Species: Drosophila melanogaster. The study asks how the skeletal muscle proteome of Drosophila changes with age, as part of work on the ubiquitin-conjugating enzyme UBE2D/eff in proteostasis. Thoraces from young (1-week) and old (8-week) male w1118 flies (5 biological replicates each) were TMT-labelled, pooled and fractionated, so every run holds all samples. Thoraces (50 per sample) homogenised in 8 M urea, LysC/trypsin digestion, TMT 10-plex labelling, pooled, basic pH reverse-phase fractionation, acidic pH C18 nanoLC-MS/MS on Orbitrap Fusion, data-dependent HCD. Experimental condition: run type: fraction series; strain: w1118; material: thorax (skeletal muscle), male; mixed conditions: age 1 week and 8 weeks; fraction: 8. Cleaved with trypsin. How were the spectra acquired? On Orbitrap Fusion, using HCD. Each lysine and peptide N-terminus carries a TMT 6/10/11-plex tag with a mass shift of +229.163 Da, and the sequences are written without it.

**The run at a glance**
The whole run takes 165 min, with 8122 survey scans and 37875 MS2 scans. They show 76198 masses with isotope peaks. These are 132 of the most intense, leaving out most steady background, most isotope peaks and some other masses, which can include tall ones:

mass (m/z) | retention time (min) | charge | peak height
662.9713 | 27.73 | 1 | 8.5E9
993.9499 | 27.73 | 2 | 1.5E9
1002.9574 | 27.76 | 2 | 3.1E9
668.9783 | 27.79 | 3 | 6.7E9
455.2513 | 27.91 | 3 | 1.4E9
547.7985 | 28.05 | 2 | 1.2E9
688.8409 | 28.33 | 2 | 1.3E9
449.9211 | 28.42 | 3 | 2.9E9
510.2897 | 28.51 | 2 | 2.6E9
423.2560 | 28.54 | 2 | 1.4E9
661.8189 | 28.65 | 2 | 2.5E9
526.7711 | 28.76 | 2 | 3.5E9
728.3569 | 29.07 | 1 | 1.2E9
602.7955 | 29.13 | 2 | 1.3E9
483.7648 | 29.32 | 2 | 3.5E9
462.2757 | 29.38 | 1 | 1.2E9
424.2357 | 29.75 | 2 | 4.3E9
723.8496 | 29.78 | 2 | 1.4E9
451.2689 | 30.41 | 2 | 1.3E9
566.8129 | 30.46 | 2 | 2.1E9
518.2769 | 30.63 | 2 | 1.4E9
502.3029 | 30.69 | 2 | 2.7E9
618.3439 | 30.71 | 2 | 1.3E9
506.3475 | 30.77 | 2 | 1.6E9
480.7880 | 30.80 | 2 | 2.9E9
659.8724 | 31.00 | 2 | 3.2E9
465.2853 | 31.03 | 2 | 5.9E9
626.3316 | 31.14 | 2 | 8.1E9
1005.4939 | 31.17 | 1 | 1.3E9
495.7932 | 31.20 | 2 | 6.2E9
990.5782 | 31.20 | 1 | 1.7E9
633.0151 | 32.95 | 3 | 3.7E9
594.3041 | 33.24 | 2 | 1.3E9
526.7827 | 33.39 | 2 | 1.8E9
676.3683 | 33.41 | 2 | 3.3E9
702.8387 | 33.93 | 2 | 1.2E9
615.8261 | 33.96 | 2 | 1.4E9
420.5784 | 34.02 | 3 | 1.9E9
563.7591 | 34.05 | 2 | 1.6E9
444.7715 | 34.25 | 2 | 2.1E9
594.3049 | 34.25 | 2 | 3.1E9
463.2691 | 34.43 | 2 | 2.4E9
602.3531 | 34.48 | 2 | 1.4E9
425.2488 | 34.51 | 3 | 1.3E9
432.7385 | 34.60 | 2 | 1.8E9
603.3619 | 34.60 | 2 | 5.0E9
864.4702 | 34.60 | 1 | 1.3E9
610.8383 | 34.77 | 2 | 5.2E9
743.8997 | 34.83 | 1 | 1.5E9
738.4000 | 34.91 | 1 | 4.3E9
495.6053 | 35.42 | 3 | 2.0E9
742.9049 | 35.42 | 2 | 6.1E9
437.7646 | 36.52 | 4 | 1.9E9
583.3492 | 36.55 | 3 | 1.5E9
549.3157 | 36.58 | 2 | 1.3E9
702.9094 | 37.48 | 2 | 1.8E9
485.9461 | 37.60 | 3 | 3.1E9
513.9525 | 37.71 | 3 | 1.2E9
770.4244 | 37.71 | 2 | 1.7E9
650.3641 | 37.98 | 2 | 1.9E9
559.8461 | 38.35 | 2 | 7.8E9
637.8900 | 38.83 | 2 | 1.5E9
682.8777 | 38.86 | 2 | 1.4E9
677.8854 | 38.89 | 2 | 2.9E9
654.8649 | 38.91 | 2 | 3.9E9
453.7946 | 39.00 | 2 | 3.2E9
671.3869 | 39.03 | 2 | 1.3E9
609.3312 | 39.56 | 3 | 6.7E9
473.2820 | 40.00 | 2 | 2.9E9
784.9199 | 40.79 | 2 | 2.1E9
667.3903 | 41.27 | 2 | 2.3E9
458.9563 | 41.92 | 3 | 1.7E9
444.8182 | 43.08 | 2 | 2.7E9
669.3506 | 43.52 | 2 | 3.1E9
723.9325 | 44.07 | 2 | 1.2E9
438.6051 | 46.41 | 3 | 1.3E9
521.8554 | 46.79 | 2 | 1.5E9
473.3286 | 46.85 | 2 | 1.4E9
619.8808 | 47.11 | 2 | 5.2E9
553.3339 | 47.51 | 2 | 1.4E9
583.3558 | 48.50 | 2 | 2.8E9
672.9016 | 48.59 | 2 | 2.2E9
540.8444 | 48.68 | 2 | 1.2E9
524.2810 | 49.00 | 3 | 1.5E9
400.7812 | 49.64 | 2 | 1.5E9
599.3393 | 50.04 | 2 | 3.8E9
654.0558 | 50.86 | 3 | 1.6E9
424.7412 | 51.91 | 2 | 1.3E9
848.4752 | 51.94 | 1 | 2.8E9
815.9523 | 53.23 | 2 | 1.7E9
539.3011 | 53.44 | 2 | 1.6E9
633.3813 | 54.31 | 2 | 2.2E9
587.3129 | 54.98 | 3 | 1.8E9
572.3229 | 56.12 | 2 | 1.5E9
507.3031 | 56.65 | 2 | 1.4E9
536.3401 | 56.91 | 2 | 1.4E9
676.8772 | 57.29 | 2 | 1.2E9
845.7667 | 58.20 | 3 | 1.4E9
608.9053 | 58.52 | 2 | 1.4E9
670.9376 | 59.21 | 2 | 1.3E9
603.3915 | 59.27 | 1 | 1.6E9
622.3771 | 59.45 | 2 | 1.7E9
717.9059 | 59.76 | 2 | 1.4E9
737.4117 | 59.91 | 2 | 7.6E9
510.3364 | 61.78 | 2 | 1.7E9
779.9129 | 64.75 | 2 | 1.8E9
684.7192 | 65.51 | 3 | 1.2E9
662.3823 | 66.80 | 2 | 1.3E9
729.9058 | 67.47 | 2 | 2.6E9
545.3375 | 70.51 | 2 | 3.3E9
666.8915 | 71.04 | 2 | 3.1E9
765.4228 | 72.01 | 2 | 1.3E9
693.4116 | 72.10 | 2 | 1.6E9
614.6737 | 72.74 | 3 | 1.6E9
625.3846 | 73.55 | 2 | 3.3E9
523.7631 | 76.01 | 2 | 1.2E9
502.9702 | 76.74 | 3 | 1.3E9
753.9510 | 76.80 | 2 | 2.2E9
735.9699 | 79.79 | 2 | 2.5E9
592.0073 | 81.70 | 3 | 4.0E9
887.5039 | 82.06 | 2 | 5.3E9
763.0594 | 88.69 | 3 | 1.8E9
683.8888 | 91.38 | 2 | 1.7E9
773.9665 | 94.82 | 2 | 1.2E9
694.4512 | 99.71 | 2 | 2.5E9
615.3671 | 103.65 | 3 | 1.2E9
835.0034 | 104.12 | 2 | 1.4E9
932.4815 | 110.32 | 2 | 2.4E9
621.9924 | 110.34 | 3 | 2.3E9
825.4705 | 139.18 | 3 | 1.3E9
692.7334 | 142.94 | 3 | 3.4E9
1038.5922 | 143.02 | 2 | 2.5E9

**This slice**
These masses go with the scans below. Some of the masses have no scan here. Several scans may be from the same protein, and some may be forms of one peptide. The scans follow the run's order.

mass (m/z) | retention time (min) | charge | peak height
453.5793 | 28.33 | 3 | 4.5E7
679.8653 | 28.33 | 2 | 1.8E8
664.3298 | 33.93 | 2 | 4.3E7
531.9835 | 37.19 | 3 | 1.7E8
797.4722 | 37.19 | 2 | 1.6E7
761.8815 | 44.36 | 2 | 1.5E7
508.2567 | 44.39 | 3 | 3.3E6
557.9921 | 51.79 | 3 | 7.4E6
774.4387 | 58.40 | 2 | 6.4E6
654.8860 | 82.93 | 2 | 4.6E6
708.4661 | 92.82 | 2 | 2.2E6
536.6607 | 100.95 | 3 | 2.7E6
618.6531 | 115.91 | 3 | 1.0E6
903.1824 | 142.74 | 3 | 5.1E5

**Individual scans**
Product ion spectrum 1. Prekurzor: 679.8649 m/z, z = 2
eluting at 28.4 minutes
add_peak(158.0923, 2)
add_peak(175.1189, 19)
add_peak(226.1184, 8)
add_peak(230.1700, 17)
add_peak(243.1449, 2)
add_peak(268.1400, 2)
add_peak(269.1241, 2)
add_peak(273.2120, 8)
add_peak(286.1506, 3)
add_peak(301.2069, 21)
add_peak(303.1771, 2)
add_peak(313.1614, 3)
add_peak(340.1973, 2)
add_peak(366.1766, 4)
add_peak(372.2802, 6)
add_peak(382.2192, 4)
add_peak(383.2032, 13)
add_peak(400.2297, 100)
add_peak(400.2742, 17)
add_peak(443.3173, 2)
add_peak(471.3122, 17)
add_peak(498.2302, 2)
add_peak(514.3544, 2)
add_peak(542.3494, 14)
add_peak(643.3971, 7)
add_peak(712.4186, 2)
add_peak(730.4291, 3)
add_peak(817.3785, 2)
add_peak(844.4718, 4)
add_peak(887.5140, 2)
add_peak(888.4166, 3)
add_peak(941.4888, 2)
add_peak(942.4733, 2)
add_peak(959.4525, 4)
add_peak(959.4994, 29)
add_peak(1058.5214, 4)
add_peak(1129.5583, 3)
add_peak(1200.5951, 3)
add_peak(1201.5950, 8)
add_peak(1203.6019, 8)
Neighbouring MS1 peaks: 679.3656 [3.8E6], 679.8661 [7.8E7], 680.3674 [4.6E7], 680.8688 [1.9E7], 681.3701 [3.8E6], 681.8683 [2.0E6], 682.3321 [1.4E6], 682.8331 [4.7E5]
Proposed peptide: AVAATSNDPQR - 99%
Fragment matches: 158.09 (y1-NH3) | 175.12 (y1) | 226.12 (int PQ) | 230.17 (tag ion) | 273.21 (a1) | 286.15 (y2-NH3) | 301.21 (b1) | 303.18 (y2) | 372.28 (a2) | 382.22 (y3-H2O) | 383.20 (y3-NH3) | 400.23 (y3) | 400.27 (b2) | 443.32 (a3) | 471.31 (b3) | 498.23 (y4-NH3) | 514.35 (a4) | 542.35 (b4) | 643.40 (b5) | 712.42 (b6-H2O) | 730.43 (b6) | 817.38 (y7) | 844.47 (b7) | 888.42 (y8) | 941.49 (b8-H2O) | 942.47 (b8-NH3) | 959.45 (y9) | 959.50 (b8) | 1058.52 (y10)

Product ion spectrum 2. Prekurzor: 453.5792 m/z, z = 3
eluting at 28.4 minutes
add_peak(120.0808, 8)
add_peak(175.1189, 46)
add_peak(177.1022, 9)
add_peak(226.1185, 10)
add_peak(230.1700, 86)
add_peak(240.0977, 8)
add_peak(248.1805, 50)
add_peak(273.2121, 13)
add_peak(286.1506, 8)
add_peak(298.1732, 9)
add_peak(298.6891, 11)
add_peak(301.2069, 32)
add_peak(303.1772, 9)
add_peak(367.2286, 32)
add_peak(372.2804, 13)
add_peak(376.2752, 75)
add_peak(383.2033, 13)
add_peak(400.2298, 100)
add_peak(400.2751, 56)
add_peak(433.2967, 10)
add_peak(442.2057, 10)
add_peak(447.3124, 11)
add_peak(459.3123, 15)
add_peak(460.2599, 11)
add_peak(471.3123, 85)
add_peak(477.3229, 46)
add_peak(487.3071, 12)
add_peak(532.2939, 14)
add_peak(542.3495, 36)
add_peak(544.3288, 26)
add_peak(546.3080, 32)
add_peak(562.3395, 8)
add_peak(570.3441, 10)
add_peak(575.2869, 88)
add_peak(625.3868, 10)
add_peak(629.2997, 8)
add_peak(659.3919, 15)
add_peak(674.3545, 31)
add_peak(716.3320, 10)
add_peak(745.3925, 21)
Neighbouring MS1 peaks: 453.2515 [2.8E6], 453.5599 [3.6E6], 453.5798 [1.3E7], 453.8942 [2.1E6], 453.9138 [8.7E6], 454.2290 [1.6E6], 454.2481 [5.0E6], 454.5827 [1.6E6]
Same neutral mass as scan 1, at another charge and at about the same time. Recurring here: that scan's b1, b2, b3, b4, y1, y2 and y3.
Proposed peptide: AVAATSNDPQR - 99%
Fragment matches: 175.12 (y1) | 230.17 (tag ion) | 273.21 (a1) | 286.15 (y2-NH3) | 301.21 (b1) | 303.18 (y2) | 372.28 (a2) | 383.20 (y3-NH3) | 400.23 (y3) | 400.28 (b2) | 471.31 (b3) | 542.35 (b4) | 625.39 (b5-H2O) | 629.30 (y5) | 716.33 (y6)

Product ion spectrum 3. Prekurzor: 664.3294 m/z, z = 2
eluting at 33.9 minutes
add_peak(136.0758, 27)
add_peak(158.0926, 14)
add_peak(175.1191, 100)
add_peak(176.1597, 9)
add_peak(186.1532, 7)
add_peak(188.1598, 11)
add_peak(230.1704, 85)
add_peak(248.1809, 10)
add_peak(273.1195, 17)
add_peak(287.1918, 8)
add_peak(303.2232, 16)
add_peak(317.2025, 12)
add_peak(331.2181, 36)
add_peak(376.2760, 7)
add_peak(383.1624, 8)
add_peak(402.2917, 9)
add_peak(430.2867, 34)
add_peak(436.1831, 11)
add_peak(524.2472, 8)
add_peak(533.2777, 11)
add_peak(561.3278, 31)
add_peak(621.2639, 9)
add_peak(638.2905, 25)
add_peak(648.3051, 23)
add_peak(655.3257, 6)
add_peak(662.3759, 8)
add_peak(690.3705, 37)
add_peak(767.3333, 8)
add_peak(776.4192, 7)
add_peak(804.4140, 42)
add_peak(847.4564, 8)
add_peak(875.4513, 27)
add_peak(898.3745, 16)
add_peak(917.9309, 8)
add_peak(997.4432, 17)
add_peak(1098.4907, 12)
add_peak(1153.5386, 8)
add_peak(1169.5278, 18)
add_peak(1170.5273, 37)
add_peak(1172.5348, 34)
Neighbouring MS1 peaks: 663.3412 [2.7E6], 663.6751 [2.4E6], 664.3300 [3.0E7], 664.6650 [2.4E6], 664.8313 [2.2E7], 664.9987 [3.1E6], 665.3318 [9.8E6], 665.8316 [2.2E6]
Proposed peptide: TVMENAYDR - 99%
Fragment matches: 136.08 (immonium Y) | 158.09 (y1-NH3) | 175.12 (y1) | 230.17 (tag ion) | 273.12 (y2-NH3) | 303.22 (a1) | 331.22 (b1) | 402.29 (a2) | 430.29 (b2) | 436.18 (y3-NH3) | 524.25 (y4) | 561.33 (b3) | 621.26 (y5-NH3) | 638.29 (y5) | 655.33 (prec-H2O²⁺) | 662.38 (a4) | 690.37 (b4) | 767.33 (y6) | 776.42 (a5) | 804.41 (b5) | 847.46 (a6) | 875.45 (b6) | 898.37 (y7) | 997.44 (y8) | 1153.54 (b8)

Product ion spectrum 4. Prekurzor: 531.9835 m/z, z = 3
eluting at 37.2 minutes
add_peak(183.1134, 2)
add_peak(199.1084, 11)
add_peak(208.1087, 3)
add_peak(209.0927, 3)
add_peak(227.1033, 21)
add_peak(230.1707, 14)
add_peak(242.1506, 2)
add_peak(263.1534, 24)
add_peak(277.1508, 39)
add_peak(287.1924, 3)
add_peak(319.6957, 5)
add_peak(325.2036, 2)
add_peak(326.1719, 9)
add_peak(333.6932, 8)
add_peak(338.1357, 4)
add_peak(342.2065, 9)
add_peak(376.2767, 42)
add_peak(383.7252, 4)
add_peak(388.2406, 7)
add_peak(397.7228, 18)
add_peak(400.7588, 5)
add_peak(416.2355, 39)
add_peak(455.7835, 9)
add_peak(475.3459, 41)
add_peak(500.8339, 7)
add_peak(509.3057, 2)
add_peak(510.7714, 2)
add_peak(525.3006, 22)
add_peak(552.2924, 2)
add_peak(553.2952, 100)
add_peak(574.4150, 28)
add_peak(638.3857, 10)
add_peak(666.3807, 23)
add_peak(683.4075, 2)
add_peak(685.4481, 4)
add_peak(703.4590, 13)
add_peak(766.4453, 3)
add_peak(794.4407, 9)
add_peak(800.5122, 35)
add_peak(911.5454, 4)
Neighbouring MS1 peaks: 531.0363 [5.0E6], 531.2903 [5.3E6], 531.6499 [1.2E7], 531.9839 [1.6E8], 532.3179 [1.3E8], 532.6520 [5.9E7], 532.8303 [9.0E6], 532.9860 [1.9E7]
Proposed peptide: GEHIQPEVVK - 99%
Fragment matches: 199.11 (int PE-CO) | 209.09 (int PE-H2O) | 227.10 (int PE) | 230.17 (tag ion) | 242.15 (int IQ) | 277.15 (b3²⁺) | 287.19 (b1) | 326.17 (int PEV) | 333.69 (b4²⁺) | 376.28 (y1) | 388.24 (a2) | 397.72 (b5²⁺) | 400.76 (y5²⁺) | 416.24 (b2) | 455.78 (y6-H2O²⁺) | 475.35 (y2) | 510.77 (b7²⁺) | 525.30 (a3) | 553.30 (b3) | 574.42 (y3) | 638.39 (a4) | 666.38 (b4) | 685.45 (y4-H2O) | 703.46 (y4) | 766.45 (a5) | 794.44 (b5) | 800.51 (y5) | 911.55 (y6-NH3)

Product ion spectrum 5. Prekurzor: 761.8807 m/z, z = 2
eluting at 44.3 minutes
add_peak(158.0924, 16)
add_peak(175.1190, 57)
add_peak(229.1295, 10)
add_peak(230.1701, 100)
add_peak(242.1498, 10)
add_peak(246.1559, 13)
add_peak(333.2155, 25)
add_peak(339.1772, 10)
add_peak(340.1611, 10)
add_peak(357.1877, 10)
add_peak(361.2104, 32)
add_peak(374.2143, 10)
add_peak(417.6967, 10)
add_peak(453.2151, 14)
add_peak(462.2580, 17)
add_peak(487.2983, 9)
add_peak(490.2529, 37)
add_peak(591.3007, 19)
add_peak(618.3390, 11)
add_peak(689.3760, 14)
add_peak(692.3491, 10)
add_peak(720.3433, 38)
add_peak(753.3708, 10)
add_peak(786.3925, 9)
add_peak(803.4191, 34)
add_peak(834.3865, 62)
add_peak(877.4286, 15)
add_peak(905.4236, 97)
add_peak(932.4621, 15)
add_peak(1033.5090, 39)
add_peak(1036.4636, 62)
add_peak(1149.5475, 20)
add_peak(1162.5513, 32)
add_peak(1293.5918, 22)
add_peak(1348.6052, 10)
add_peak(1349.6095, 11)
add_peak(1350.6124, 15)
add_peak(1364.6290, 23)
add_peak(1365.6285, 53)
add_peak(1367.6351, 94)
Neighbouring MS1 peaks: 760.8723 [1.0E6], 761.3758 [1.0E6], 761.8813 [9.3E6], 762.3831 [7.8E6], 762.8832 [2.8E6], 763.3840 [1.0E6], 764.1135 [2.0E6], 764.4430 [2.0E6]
Proposed peptide: METENAMLQAR - 99%
Fragment matches: 158.09 (y1-NH3) | 175.12 (y1) | 229.13 (y2-NH3) | 230.17 (tag ion) | 242.15 (int LQ) | 246.16 (y2) | 333.22 (a1) | 357.19 (y3-NH3) | 361.21 (b1) | 374.21 (y3) | 462.26 (a2) | 487.30 (y4) | 490.25 (b2) | 591.30 (b3) | 618.34 (y5) | 689.38 (y6) | 692.35 (a4) | 720.34 (b4) | 753.37 (prec-NH3²⁺) | 786.39 (y7-NH3) | 803.42 (y7) | 834.39 (b5) | 877.43 (a6) | 905.42 (b6) | 932.46 (y8) | 1033.51 (y9) | 1036.46 (b7) | 1149.55 (b8) | 1162.55 (y10)

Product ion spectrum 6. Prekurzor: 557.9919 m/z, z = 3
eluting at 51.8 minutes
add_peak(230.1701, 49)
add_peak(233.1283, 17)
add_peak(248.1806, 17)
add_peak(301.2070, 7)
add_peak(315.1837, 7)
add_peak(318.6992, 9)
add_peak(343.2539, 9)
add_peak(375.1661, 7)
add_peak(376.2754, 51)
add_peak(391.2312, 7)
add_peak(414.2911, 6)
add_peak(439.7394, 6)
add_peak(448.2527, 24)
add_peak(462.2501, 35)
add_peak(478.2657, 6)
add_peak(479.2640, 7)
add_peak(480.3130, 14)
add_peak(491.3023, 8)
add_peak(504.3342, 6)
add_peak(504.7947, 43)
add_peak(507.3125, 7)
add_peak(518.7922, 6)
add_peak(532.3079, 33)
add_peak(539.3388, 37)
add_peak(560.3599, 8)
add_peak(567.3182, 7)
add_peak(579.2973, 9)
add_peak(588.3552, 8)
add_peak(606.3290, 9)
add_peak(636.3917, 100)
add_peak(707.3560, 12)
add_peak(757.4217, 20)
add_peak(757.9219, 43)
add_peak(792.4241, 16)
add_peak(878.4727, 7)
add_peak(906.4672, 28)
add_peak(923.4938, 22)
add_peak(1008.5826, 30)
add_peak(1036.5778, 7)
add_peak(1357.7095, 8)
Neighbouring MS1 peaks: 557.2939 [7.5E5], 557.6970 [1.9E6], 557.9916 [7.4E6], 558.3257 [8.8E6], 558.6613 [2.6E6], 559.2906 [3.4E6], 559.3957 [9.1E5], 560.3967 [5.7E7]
Proposed peptide: YRPYNIPYK - 99%
Fragment matches: 230.17 (tag ion) | 315.18 (b3-NH3²⁺) | 318.70 (y3²⁺) | 375.17 (int PYN) | 376.28 (y1) | 462.25 (b5²⁺) | 518.79 (b6²⁺) | 532.31 (b2-NH3) | 539.34 (y2) | 567.32 (b7²⁺) | 636.39 (y3) | 792.42 (b4-NH3) | 906.47 (b5-NH3) | 923.49 (b5) | 1008.58 (a6) | 1036.58 (b6)

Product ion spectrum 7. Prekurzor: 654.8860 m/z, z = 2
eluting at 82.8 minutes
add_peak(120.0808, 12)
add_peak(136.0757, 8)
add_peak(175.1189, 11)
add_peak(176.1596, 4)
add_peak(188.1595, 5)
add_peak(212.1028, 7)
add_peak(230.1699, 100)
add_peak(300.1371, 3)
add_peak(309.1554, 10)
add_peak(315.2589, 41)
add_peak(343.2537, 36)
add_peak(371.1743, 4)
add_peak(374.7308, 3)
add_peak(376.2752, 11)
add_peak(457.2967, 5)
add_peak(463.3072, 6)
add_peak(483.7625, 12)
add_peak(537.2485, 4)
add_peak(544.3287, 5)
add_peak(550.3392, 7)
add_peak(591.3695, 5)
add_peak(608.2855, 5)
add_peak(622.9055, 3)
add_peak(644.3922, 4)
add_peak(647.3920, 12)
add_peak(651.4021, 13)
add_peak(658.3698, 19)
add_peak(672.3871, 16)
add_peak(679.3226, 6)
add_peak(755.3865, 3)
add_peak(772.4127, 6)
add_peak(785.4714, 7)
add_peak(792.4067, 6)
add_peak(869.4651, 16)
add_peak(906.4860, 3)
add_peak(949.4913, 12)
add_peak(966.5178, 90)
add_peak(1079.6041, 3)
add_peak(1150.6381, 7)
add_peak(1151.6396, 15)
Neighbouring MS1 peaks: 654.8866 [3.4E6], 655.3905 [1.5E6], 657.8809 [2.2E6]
Proposed peptide: IPPNPMAALR - 95%
Fragment matches: 175.12 (y1) | 212.10 (int PN) | 230.17 (tag ion) | 300.14 (int PMA) | 309.16 (int PPN) | 315.26 (a1) | 343.25 (b1) | 371.17 (int PMAA) | 483.76 (y9²⁺) | 537.25 (int PPNPM) | 608.29 (int PPNPMA) | 651.40 (b4) | 658.37 (y6) | 755.39 (y7-NH3) | 772.41 (y7) | 869.47 (y8) | 949.49 (y9-NH3) | 966.52 (y9)

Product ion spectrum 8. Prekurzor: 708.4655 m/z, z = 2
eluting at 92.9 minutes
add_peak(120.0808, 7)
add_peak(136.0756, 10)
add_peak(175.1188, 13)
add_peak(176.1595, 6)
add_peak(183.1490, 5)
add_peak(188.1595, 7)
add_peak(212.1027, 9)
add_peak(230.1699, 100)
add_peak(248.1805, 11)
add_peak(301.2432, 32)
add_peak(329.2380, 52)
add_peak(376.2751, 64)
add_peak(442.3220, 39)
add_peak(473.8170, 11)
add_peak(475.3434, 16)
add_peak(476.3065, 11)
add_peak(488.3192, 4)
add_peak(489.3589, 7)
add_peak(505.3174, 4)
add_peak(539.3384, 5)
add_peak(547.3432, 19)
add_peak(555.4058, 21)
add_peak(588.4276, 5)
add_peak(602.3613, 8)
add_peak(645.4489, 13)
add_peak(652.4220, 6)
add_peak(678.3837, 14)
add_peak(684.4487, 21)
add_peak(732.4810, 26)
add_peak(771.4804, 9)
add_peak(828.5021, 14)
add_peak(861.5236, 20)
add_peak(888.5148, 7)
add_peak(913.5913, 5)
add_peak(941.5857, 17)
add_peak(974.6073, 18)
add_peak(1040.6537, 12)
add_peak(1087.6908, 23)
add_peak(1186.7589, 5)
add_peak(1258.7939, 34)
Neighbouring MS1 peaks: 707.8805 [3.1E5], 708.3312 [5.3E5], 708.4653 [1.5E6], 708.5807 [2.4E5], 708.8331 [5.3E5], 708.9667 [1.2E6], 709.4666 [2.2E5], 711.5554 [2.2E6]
Proposed peptide: VLLESGLVK - 99%
Fragment matches: 230.17 (tag ion) | 301.24 (a1) | 329.24 (b1) | 376.28 (y1) | 442.32 (b2) | 475.34 (y2) | 555.41 (b3) | 588.43 (y3) | 645.45 (y4) | 684.45 (b4) | 732.48 (y5) | 771.48 (b5) | 828.50 (b6) | 861.52 (y6) | 913.59 (a7) | 941.59 (b7) | 974.61 (y7) | 1040.65 (b8) | 1087.69 (y8)

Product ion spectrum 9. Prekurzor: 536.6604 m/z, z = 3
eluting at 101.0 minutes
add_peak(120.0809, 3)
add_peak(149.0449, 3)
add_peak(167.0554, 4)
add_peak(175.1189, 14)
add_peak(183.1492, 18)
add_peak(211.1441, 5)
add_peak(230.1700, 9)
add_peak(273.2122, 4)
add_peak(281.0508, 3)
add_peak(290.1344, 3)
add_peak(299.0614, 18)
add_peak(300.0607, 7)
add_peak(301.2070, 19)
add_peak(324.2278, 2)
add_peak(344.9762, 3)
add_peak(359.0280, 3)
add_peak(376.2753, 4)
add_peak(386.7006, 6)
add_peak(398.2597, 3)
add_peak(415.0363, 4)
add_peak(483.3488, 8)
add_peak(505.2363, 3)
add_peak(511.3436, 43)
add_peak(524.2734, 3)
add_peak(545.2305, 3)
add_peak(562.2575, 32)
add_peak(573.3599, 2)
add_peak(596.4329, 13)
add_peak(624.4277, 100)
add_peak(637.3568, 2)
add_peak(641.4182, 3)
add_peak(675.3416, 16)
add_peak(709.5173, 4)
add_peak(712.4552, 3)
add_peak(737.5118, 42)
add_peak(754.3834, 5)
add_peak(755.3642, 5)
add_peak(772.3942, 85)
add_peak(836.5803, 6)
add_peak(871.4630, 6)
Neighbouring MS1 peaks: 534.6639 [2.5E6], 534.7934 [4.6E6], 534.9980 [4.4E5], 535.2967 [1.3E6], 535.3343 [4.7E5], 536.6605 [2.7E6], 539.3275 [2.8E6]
Proposed peptide: APIIIVPIGSQDR - 99%
Fragment matches: 175.12 (y1) | 183.15 (int PI-CO) | 211.14 (int PI) | 230.17 (tag ion) | 273.21 (a1) | 301.21 (b1) | 324.23 (int PII) | 386.70 (y7²⁺) | 398.26 (b2) | 483.35 (a3) | 505.24 (y4) | 511.34 (b3) | 545.23 (y5-NH3) | 562.26 (y5) | 596.43 (a4) | 624.43 (b4) | 675.34 (y6) | 709.52 (a5) | 737.51 (b5) | 754.38 (y7-H2O) | 755.36 (y7-NH3) | 772.39 (y7) | 836.58 (b6) | 871.46 (y8)

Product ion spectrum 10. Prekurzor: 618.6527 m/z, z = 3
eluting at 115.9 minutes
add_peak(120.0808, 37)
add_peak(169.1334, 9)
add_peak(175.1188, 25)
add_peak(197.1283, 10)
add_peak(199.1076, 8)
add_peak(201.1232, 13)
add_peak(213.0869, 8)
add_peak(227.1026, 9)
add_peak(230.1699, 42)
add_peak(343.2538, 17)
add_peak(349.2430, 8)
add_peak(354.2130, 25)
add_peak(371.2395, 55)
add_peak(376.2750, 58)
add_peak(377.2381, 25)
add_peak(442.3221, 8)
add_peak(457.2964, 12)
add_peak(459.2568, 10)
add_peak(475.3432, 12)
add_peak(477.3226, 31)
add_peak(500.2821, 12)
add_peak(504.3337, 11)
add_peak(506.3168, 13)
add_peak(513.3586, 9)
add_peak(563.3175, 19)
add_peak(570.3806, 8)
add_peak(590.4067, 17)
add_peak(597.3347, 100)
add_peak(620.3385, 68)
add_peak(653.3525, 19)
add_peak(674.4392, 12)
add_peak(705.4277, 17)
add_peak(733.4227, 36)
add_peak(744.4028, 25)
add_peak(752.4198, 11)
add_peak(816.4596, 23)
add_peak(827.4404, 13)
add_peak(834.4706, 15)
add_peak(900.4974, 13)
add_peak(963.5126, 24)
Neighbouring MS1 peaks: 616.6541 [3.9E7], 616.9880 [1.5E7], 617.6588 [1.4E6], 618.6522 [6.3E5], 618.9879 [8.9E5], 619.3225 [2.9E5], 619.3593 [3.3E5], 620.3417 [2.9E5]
Proposed peptide: FWGLTEM[Oxidation]FPEPVR - 99%
Fragment matches: 120.08 (immonium F) | 169.13 (int PV-CO) | 175.12 (y1) | 197.13 (int PV) | 199.11 (int PE-CO) | 227.10 (int PE) | 230.17 (tag ion) | 349.24 (a1) | 354.21 (y3-NH3) | 371.24 (y3) | 377.24 (b1) | 500.28 (y4) | 563.32 (b2) | 597.33 (y5) | 620.34 (b3) | 705.43 (a4) | 733.42 (b4) | 744.40 (y6) | 816.46 (b5-H2O) | 827.44 (y7-CH4SO) | 834.47 (b5) | 963.51 (b6)

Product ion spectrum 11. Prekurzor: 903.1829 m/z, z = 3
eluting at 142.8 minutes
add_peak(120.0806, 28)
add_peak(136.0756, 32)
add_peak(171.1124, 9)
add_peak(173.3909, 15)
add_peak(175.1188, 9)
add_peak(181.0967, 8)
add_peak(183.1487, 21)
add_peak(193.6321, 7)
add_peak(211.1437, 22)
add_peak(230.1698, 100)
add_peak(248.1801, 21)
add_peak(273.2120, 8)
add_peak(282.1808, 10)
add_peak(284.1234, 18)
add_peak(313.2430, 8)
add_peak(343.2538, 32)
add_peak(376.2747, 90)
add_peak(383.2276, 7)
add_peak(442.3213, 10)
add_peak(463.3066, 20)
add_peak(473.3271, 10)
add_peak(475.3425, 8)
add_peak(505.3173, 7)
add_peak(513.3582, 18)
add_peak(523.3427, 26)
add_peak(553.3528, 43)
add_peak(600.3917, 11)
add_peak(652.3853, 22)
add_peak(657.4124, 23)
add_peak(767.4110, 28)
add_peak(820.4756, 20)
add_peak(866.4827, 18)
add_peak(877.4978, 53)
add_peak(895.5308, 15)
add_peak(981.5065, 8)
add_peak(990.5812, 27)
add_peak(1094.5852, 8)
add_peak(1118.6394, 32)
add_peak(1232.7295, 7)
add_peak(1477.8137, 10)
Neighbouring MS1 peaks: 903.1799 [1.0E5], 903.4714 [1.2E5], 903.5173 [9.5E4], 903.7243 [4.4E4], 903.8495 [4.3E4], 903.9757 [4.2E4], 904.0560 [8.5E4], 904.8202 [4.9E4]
Proposed peptide: LVASGYGLQLPLATLDVDEFK - 99%
Fragment matches: 120.08 (immonium F) | 136.08 (immonium Y) | 171.11 (int VA) | 183.15 (int LP-CO) | 211.14 (int LP) | 230.17 (tag ion) | 282.18 (int PLA) | 343.25 (b1) | 376.27 (y1) | 383.23 (int PLAT) | 442.32 (b2) | 513.36 (b3) | 523.34 (y2) | 600.39 (b4) | 652.39 (y3) | 657.41 (b5) | 767.41 (y4) | 820.48 (b6) | 866.48 (y5) | 877.50 (b7) | 981.51 (y6) | 990.58 (b8) | 1094.59 (y7) | 1118.64 (b9)

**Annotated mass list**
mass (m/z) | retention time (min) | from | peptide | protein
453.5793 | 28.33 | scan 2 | AVAATSNDPQR | mge
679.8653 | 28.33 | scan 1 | AVAATSNDPQR | mge
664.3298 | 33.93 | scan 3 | TVMENAYDR | Vps13
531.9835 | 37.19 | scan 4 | GEHIQPEVVK | Ugt37D1
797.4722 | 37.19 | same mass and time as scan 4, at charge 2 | GEHIQPEVVK | Ugt37D1
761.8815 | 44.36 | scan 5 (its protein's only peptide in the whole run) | METENAMLQAR | plx (rests on one peptide)
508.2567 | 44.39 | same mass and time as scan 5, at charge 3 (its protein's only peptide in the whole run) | METENAMLQAR | plx (rests on one peptide)
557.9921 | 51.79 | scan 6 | YRPYNIPYK | Vps13
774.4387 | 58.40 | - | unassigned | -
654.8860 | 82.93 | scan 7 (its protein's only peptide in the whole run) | IPPNPMAALR | Uncharacterized protein, isoform G (A8DYZ9) (rests on one peptide)
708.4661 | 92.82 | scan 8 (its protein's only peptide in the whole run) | VLLESGLVK | IP07868p (Q4V5V9) (rests on one peptide)
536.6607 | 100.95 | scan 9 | APIIIVPIGSQDR | Vps13
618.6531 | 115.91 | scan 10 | FWGLTEM[Oxidation]FPEPVR | mge
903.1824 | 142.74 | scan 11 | LVASGYGLQLPLATLDVDEFK | Ugt37D1

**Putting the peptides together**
- Scans 1, 2 and 10: 2 peptides of Mitochondrial import receptor subunit TOM22 homolog (mge, Q9VZL1). These scans cover residues 31-41 and 56-68 of its 148 residues.
- Scans 3, 6 and 9: 3 peptides of Intermembrane lipid transfer protein Vps13 (Vps13, A1Z713). These scans cover residues 315-323, 713-721 and 1257-1269 of its 3321 residues.
- Scans 4 and 11: 2 peptides of RE03785p (Ugt37D1, Q8SZD9). These scans cover residues 320-329 and 414-434 of its 543 residues.